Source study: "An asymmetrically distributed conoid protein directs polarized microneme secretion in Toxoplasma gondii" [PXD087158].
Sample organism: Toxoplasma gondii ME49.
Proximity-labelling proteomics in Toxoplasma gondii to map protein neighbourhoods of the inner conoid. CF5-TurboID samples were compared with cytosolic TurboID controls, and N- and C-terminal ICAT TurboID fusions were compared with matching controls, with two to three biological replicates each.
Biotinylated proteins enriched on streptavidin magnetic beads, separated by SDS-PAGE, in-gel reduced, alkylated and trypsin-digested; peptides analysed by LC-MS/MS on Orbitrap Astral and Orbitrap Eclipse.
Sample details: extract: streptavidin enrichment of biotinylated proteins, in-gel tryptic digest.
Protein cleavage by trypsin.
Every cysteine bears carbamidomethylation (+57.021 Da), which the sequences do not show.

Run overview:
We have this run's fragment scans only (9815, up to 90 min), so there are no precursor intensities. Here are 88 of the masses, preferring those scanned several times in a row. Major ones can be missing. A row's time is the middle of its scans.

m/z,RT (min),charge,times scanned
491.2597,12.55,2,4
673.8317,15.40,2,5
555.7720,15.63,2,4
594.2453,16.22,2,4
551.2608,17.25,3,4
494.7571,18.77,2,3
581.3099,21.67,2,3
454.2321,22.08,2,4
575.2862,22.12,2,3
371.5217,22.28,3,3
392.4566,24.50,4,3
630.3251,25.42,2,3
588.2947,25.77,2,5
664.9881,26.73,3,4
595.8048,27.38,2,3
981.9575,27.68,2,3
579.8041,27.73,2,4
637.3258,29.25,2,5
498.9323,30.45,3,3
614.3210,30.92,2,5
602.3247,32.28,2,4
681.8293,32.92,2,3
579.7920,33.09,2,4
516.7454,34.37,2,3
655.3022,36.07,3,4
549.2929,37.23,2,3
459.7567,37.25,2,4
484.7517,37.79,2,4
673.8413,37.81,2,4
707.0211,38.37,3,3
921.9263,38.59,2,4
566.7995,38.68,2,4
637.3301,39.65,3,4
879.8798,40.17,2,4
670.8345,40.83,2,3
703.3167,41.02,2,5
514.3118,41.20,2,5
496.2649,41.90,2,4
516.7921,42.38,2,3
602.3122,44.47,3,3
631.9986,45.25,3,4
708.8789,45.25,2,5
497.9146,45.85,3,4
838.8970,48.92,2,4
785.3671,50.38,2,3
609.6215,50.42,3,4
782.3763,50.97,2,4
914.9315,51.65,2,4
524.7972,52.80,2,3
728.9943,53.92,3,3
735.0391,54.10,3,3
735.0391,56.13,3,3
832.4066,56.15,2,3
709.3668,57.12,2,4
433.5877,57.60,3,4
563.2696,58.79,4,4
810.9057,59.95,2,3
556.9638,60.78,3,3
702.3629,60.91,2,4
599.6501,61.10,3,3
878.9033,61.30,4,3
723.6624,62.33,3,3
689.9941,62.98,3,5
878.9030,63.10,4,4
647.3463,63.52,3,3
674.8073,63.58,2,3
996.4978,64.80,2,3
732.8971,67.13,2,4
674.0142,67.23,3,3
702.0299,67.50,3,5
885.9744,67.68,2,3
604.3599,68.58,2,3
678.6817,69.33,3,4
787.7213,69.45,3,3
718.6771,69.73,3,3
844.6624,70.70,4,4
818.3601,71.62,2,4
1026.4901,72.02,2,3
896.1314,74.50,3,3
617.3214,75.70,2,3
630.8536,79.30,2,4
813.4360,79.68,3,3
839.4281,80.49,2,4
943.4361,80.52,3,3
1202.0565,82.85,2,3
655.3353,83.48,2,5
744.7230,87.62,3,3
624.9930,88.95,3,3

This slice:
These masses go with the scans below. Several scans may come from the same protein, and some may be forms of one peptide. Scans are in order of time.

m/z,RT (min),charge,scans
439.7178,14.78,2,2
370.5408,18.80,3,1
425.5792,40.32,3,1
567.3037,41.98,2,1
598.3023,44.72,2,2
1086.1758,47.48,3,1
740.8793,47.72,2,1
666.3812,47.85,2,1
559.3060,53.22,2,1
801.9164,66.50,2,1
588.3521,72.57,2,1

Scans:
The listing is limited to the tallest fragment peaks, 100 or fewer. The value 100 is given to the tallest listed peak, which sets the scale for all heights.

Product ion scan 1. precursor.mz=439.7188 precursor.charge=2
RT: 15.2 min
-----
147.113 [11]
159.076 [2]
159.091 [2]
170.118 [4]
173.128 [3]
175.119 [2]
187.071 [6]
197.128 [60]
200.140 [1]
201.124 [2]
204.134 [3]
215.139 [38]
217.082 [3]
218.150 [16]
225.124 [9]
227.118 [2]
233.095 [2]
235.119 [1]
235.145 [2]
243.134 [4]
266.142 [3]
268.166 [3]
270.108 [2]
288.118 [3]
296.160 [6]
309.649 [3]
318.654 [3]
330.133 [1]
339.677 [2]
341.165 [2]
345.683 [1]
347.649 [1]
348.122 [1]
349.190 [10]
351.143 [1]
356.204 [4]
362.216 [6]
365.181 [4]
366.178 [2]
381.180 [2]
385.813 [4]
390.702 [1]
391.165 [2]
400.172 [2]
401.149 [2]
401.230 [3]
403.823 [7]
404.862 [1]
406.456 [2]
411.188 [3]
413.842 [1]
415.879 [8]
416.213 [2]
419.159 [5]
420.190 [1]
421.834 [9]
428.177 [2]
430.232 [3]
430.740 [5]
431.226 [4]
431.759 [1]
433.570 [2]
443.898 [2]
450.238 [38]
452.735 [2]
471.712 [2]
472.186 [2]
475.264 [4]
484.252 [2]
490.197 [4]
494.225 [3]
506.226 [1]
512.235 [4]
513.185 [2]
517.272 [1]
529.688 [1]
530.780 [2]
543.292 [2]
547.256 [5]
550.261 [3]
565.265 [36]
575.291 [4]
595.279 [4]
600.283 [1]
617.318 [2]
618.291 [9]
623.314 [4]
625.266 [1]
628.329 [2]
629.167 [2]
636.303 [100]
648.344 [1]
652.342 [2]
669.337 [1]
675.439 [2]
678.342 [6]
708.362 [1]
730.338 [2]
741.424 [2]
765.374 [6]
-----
Fragment annotation: 147.113 [y1+]; 159.076 [int(AD-CO)]; 187.071 [int(AD)]; 200.140 [y2-H2O+]; 201.124 [y2-NH3+]; 215.139 [a2+]; 217.082 [int(DT)]; 218.150 [y2+]; 225.124 [b2-H2O+]; 233.095 [int(TM)]; 243.134 [b2+]; 270.108 [int(ADT-H2O)]; 288.118 [int(ADT)]; 296.160 [b3-H2O+]; 309.649 [y6-H2O++]; 318.654 [y6++]; 348.122 [int(DTM)]; 349.190 [y3+]; 411.188 [b4-H2O+]; 419.159 [int(ADTM)]; 450.238 [y4+]; 512.235 [b5-H2O+]; 547.256 [y5-H2O+]; 565.265 [y5+]; 618.291 [y6-H2O+]; 636.303 [y6+]
Hits:
- EIADTMAK [high]
Protein: Prohibitin (TGME49_243950, A0A125YRG3)

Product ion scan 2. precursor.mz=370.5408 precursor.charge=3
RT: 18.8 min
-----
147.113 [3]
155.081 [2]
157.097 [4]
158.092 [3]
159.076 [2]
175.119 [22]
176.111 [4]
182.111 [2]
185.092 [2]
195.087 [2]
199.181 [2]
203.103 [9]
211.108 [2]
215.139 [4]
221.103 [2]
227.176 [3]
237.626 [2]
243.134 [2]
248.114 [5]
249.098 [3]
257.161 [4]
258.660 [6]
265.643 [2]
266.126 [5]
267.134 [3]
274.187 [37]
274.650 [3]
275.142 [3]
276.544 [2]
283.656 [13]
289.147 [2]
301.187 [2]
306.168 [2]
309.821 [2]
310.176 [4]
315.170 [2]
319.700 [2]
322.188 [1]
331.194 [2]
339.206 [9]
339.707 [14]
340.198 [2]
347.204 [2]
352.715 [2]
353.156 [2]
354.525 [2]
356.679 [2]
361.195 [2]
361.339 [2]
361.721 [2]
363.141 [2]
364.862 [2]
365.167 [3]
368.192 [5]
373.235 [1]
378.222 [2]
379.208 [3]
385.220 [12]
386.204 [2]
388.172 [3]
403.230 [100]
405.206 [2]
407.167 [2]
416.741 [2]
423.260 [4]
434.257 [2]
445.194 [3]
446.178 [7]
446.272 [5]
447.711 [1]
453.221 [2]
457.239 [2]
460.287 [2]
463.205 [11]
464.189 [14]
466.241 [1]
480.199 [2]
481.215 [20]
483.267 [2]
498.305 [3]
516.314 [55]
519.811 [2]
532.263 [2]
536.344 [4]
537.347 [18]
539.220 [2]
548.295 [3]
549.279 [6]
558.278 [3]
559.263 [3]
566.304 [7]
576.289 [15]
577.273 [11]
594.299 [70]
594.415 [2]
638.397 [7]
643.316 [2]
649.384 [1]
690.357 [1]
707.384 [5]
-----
Fragment annotation: 158.092 [y1-NH3+]; 159.076 [int(GT)]; 175.119 [y1+]; 195.087 [int(HG)]; 199.181 [int(LI-CO)]; 215.139 [int(IE-CO)]; 227.176 [int(LI)]; 243.134 [int(IE)]; 248.114 [b2-H2O+]; 249.098 [b2-NH3+]; 257.161 [y2-NH3+]; 258.660 [y4++]; 266.126 [b2+]; 274.187 [y2+]; 353.156 [int(HGTG)]; 364.862 [precursor-NH3+++]; 385.220 [y3-H2O+]; 386.204 [y3-NH3+]; 403.230 [y3+]; 407.167 [b4-NH3+]; 453.221 [a5+]; 463.205 [b5-H2O+]; 464.189 [b5-NH3+]; 481.215 [b5+]; 498.305 [y4-H2O+]; 516.314 [y4+]; 566.304 [a6+]; 576.289 [b6-H2O+]; 577.273 [b6-NH3+]; 594.299 [b6+]; 690.357 [b7-NH3+]; 707.384 [b7+]
Hits:
- QHGTGLIEVR [high]
Protein: Prohibitin (TGME49_243950, A0A125YRG3)

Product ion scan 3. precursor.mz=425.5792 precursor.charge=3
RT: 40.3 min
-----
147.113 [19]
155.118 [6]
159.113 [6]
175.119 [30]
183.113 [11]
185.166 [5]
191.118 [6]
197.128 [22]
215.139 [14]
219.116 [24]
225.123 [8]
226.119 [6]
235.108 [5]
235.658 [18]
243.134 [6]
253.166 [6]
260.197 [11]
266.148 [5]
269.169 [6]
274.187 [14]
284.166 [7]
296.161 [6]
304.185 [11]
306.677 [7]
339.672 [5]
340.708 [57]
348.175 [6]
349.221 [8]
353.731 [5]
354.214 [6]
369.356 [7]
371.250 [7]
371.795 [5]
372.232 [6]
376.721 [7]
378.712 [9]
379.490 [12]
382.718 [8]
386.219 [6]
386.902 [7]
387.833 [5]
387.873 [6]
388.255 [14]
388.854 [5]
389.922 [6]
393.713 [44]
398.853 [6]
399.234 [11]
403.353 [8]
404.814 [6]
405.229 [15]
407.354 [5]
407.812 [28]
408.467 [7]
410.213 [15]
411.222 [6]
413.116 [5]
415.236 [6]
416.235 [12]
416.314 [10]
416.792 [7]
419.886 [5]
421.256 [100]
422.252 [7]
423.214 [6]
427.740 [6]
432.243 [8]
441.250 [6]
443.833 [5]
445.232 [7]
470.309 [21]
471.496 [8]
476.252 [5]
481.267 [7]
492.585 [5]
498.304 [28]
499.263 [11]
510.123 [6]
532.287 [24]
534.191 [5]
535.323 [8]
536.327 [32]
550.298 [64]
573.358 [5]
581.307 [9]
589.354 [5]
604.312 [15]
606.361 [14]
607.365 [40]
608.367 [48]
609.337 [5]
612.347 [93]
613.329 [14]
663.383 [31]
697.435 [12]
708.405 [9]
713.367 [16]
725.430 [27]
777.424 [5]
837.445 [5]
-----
Fragment annotation: 175.119 [y1+]; 191.118 [b3-H2O++]; 253.166 [b2-NH3+]; 274.187 [y2+]; 306.677 [b5++]; 354.214 [b6-H2O++]; 399.234 [b3+]; 421.256 [y3+]; 427.740 [b7++]; 470.309 [a4+]; 498.304 [b4+]; 499.263 [int(REVN)]; 532.287 [y4-H2O+]; 550.298 [y4+]; 612.347 [b5+]; 663.383 [y5+]; 697.435 [a6+]; 708.405 [b6-NH3+]; 725.430 [b6+]; 777.424 [y6+]; 837.445 [b7-NH3+]
Hits:
- IREVNLEFVR [high]
Protein: FF domain protein (TGME49_316180, S8EX61)

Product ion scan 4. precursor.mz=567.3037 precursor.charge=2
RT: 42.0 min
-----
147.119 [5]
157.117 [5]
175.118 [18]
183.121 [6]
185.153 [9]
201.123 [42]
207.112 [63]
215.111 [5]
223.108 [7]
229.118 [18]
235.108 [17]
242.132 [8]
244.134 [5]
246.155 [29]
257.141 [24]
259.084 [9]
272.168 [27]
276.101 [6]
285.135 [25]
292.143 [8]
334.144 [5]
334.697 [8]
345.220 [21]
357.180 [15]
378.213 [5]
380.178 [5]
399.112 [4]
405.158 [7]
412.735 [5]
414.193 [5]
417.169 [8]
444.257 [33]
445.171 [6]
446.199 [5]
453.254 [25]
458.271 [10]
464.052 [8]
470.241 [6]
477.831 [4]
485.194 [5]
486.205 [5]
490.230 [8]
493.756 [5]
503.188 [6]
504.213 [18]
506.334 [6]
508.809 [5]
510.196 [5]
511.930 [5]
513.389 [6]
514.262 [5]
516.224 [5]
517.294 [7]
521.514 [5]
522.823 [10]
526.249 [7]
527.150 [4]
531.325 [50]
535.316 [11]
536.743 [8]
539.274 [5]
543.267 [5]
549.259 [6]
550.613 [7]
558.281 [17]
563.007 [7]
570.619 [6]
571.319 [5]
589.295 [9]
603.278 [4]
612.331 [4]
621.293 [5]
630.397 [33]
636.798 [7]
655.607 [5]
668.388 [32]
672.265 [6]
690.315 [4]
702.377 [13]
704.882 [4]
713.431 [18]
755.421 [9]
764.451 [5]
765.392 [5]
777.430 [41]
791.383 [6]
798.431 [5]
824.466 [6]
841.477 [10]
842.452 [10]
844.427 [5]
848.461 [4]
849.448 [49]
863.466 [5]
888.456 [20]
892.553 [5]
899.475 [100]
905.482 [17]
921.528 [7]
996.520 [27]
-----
Fragment annotation: 175.118 [y1+]; 201.123 [a2+]; 229.118 [b2+]; 334.144 [int(M[Oxidation]VS)]; 345.220 [y3+]; 357.180 [b3+]; 453.254 [y8++]; 486.205 [b4-H2O+]; 504.213 [b4+]; 531.325 [y5+]; 603.278 [b5+]; 630.397 [y6+]; 690.315 [b6+]; 713.431 [y7-CH4SO+]; 777.430 [y7+]; 888.456 [y8-NH3+]; 905.482 [y8+]
Hits:
- DLQM[Oxidation]VSVGLR [high]
Protein: Prohibitin (TGME49_243950, A0A125YRG3)

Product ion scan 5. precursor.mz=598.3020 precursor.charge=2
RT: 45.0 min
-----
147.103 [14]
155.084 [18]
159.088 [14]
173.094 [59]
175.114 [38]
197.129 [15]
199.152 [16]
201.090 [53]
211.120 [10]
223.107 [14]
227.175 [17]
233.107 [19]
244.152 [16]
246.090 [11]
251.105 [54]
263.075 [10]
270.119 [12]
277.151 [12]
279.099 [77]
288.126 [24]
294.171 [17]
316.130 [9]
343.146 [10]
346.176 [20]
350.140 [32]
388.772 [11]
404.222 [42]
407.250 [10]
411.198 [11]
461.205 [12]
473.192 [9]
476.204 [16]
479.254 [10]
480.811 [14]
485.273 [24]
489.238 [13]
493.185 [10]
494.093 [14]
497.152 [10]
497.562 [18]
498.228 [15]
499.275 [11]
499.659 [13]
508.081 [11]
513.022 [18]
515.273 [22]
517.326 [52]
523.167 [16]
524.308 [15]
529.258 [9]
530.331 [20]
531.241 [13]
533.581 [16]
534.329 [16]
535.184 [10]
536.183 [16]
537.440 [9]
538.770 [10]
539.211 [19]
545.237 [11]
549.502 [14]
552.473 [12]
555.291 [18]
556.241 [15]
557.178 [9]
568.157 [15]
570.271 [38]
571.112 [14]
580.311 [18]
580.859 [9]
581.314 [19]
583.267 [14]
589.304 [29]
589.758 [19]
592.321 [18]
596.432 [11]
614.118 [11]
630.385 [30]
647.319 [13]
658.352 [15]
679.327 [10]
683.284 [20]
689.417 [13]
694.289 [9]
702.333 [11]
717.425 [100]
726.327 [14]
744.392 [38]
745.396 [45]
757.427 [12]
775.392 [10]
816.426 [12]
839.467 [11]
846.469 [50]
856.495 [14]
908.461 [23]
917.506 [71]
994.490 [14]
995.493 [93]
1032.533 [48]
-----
Fragment annotation: 251.105 [a2+]; 279.099 [b2+]; 350.140 [b3+]; 404.222 [y3+]; 589.304 [precursor-H2O++]; 630.385 [y5+]; 717.425 [y6+]; 846.469 [y7+]; 917.506 [y8+]; 1032.533 [y9+]
Hits:
- YDAESLLTQR [high]
Protein: Prohibitin (TGME49_243950, A0A125YRG3)

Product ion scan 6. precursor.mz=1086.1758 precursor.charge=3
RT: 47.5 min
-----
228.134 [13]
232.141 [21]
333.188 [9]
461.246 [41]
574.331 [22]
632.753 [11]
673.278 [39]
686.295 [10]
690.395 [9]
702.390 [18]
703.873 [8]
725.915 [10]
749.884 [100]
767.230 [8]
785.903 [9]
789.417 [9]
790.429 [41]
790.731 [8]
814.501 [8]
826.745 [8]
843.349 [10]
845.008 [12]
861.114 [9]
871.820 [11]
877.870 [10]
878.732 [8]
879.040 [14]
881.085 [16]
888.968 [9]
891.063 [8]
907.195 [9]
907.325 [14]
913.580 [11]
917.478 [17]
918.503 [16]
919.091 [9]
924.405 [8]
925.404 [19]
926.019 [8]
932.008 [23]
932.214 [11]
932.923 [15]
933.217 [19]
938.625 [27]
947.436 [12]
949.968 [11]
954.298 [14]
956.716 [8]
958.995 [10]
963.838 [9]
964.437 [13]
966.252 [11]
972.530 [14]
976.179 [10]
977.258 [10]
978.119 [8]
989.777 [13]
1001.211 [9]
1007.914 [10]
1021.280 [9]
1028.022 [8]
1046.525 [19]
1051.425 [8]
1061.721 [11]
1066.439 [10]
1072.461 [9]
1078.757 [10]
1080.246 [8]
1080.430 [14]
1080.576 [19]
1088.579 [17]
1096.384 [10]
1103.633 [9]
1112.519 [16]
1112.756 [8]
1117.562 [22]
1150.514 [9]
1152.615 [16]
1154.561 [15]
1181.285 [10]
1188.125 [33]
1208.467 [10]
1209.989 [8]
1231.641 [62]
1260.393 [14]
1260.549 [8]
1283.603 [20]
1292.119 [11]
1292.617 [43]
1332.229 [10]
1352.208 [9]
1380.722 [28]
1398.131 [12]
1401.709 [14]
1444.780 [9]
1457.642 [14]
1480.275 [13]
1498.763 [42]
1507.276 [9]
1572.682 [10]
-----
Fragment annotation: -
Hits: no confident match

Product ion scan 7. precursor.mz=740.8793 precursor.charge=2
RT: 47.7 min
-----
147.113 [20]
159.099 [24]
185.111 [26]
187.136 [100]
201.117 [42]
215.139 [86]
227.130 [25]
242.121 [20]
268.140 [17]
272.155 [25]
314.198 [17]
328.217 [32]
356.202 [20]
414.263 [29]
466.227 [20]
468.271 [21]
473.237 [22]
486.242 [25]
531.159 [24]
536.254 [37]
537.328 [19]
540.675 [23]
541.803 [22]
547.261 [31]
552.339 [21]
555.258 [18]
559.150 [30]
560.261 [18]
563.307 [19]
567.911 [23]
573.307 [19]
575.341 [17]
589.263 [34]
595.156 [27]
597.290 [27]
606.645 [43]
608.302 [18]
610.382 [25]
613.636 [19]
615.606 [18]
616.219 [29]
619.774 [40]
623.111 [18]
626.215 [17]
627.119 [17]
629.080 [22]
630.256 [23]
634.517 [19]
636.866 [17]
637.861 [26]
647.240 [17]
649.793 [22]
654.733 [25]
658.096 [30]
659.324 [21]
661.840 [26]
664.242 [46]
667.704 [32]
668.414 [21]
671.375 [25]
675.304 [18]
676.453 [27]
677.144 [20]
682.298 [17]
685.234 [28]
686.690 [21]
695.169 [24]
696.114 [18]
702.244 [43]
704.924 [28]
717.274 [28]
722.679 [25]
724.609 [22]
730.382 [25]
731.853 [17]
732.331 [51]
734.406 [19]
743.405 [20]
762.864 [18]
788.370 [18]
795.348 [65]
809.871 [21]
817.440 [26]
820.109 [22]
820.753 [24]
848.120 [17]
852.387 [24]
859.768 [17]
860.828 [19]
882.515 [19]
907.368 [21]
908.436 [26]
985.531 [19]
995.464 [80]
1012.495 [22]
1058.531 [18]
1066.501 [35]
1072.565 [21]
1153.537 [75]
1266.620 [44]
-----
Fragment annotation: 147.113 [y1+]; 215.139 [b2+]; 536.254 [y4+]; 795.348 [y6+]; 817.440 [b8+]; 908.436 [y7+]; 995.464 [y8+]; 1066.501 [y9+]; 1153.537 [y10+]; 1266.620 [y11+]
Hits:
- TLLSASLMQTCQK [high]
Protein: Uncharacterized protein (TGME49_235160, S8G550)

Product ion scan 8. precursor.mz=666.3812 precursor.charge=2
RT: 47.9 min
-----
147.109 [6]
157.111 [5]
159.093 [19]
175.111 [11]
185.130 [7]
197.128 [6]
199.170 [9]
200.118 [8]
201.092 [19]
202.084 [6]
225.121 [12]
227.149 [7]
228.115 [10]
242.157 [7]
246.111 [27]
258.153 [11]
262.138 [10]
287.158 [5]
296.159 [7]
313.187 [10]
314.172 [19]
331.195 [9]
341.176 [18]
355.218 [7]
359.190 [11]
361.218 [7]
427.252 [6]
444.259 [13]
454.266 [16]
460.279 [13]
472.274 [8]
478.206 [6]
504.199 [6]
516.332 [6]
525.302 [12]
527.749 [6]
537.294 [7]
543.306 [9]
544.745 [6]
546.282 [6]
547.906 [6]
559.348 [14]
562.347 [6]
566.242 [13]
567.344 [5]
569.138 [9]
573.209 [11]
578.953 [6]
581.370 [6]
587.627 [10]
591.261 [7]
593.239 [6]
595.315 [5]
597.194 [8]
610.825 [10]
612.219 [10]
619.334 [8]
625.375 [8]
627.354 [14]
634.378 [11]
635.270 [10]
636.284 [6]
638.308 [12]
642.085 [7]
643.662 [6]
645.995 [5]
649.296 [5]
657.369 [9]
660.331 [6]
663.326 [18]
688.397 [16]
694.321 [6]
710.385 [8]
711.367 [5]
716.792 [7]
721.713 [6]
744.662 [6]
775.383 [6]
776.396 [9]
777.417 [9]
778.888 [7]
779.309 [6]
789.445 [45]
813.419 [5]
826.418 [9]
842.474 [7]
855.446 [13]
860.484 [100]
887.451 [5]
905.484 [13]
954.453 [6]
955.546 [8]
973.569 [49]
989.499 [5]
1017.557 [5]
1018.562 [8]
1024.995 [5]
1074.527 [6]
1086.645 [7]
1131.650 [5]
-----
Fragment annotation: 246.111 [b3+]; 331.195 [a4+]; 341.176 [b4-H2O+]; 359.190 [b4+]; 361.218 [y3+]; 427.252 [int(EVVV)]; 454.266 [b5-H2O+]; 460.279 [y4+]; 472.274 [b5+]; 525.302 [b6-H2O+]; 543.306 [b6+]; 559.348 [y5+]; 657.369 [precursor-H2O++]; 688.397 [y6+]; 789.445 [y7+]; 842.474 [y8-H2O+]; 860.484 [y8+]; 955.546 [y9-H2O+]; 973.569 [y9+]; 1086.645 [y10+]
Hits:
- SGTLLATEVVVSR [high]
Protein: Uncharacterized protein (TGME49_235160, S8G550)

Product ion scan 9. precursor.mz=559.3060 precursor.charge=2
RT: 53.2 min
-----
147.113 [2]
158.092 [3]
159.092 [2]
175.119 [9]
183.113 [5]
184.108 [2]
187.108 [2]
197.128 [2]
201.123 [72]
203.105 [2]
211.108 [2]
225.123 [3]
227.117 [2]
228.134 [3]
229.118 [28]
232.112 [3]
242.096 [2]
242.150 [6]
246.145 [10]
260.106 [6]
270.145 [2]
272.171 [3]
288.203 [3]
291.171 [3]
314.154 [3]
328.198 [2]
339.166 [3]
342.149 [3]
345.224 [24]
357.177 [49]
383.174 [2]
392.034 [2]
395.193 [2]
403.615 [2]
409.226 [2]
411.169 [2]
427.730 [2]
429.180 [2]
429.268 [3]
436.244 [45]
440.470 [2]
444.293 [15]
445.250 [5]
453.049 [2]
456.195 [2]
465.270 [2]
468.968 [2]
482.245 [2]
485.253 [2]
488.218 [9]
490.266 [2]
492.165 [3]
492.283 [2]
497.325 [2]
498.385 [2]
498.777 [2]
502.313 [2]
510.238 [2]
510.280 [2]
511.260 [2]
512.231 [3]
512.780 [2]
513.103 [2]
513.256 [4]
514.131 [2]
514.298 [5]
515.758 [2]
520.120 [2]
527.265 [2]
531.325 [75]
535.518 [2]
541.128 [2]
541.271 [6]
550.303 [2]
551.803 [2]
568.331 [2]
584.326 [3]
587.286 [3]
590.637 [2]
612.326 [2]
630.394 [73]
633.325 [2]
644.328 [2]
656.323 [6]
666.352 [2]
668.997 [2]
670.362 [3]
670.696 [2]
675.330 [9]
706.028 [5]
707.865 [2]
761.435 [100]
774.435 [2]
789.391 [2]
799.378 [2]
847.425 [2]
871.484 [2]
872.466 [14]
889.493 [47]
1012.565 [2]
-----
Against scan 4, the neutral mass is about 16.00 Da lighter. Recurring here: scan 4's b2+, b3+, y1+, y3+, y5+ and y6+. Shifted by that mass, divided by the ion's charge: scan 4's b4+ to 488.218, b5+ to 587.286, y7+ to 761.435, y8+ to 889.493, y8++ to 445.250.
Fragment annotation: 158.092 [y1-NH3+]; 175.119 [y1+]; 187.108 [int(VS)]; 201.123 [a2+]; 211.108 [b2-H2O+]; 229.118 [b2+]; 232.112 [int(QM-CO)]; 242.150 [int(LQ)]; 260.106 [int(QM)]; 288.203 [y2+]; 328.198 [y3-NH3+]; 339.166 [b3-H2O+]; 345.224 [y3+]; 357.177 [b3+]; 436.244 [y8-H2O++]; 444.293 [y4+]; 445.250 [y8++]; 488.218 [b4+]; 514.298 [y5-NH3+]; 531.325 [y5+]; 550.303 [precursor-H2O++]; 587.286 [b5+]; 630.394 [y6+]; 761.435 [y7+]; 871.484 [y8-H2O+]; 872.466 [y8-NH3+]; 889.493 [y8+]
Hits:
- DLQMVSVGLR [high]
Protein: Prohibitin (TGME49_243950, A0A125YRG3)

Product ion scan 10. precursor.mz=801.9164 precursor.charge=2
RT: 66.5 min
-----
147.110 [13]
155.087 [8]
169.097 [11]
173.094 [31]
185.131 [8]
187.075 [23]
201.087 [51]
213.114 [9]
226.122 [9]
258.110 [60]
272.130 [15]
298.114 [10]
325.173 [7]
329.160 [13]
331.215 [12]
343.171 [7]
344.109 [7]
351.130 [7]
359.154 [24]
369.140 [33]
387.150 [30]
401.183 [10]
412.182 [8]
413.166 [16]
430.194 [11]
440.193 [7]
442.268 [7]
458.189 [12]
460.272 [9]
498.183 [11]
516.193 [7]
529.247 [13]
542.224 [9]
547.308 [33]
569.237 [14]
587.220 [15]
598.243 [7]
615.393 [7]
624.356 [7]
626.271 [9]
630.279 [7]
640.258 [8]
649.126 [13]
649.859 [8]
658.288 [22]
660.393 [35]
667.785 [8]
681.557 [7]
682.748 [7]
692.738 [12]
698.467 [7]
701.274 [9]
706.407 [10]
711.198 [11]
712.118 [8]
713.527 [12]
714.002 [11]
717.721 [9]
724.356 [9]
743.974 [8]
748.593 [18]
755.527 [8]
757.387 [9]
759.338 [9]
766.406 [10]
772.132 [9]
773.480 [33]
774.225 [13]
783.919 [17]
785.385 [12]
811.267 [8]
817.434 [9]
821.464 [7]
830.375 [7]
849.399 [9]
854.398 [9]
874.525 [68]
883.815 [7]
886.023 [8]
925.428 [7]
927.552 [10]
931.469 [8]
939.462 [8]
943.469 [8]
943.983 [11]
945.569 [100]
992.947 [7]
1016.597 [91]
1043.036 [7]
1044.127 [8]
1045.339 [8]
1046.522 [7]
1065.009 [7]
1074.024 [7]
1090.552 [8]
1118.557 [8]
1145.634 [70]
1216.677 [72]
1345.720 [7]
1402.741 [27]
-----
Fragment annotation: 173.094 [a2+]; 201.087 [b2+]; 258.110 [b3+]; 359.154 [a4+]; 369.140 [b4-H2O+]; 387.150 [b4+]; 430.194 [a5+]; 442.268 [y4-H2O+]; 458.189 [b5+]; 460.272 [y4+]; 547.308 [y5+]; 640.258 [b7-H2O+]; 660.393 [y6+]; 757.387 [y15-H2O++]; 766.406 [y15++]; 773.480 [y7+]; 874.525 [y8+]; 925.428 [b10-H2O+]; 927.552 [y9-H2O+]; 945.569 [y9+]; 1016.597 [y10+]; 1145.634 [y11+]; 1216.677 [y12+]; 1345.720 [y13+]; 1402.741 [y14+]
Hits:
- AEGEAEAATLISEAIK [high]
Protein: Prohibitin (TGME49_243950, A0A125YRG3)

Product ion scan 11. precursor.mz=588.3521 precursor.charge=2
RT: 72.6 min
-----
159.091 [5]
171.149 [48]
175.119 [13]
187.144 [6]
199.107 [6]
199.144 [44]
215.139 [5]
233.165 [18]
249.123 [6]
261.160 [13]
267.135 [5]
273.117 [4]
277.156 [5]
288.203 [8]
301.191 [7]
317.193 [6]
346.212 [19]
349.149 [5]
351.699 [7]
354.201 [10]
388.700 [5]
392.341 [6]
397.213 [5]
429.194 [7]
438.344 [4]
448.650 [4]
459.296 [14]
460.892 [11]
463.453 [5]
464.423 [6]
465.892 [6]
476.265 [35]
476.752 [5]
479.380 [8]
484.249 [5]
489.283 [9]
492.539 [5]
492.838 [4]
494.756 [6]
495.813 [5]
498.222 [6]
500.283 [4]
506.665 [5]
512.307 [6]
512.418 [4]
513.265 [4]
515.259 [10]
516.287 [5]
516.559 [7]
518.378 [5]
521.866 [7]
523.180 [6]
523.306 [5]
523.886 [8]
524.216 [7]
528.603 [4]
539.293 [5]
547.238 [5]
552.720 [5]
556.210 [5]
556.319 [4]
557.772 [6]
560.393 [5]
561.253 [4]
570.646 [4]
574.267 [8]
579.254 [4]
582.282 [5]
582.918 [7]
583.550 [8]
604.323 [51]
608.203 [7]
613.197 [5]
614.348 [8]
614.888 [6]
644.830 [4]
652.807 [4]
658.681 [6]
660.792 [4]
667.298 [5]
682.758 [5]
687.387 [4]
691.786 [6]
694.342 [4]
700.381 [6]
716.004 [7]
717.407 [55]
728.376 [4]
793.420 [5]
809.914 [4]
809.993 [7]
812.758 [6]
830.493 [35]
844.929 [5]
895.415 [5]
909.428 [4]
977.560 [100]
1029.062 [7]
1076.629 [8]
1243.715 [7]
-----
Fragment annotation: 171.149 [a2+]; 175.119 [y1+]; 199.144 [b2+]; 233.165 [int(FL-CO)]; 261.160 [int(FL)]; 288.203 [y2+]; 346.212 [b3+]; 459.296 [b4+]; 476.265 [y4+]; 489.283 [y8++]; 604.323 [y5+]; 700.381 [y6-NH3+]; 717.407 [y6+]; 830.493 [y7+]; 977.560 [y8+]; 1076.629 [y9+]
Hits:
- VVFLIQGMLR [high]
Protein: Uncharacterized protein (TGME49_235160, S8G550)

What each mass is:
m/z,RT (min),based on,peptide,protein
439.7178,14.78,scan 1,EIADTMAK,Prohibitin (A0A125YRG3)
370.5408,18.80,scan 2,QHGTGLIEVR,Prohibitin (A0A125YRG3)
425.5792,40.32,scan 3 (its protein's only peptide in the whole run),IREVNLEFVR,FF domain protein (S8EX61) (rests on one peptide)
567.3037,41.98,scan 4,DLQM[Oxidation]VSVGLR,Prohibitin (A0A125YRG3)
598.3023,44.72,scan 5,YDAESLLTQR,Prohibitin (A0A125YRG3)
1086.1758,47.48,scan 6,no label,-
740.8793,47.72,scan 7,TLLSASLMQTCQK,Uncharacterized protein (S8G550)
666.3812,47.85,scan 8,SGTLLATEVVVSR,Uncharacterized protein (S8G550)
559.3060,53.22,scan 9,DLQMVSVGLR,Prohibitin (A0A125YRG3)
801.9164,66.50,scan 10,AEGEAEAATLISEAIK,Prohibitin (A0A125YRG3)
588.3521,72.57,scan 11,VVFLIQGMLR,Uncharacterized protein (S8G550)

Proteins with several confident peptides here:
- Scans 1, 2, 4, 5, 9 and 10: 5 peptides of Prohibitin (TGME49_243950, A0A125YRG3). These scans cover residues 84-93, 134-143, 214-239 and 246-253 of its 271 residues.
- Scans 7, 8 and 11: 3 peptides of Uncharacterized protein (TGME49_235160, S8G550). These scans cover residues 140-149, 751-763 and 1069-1081 of its 1547 residues.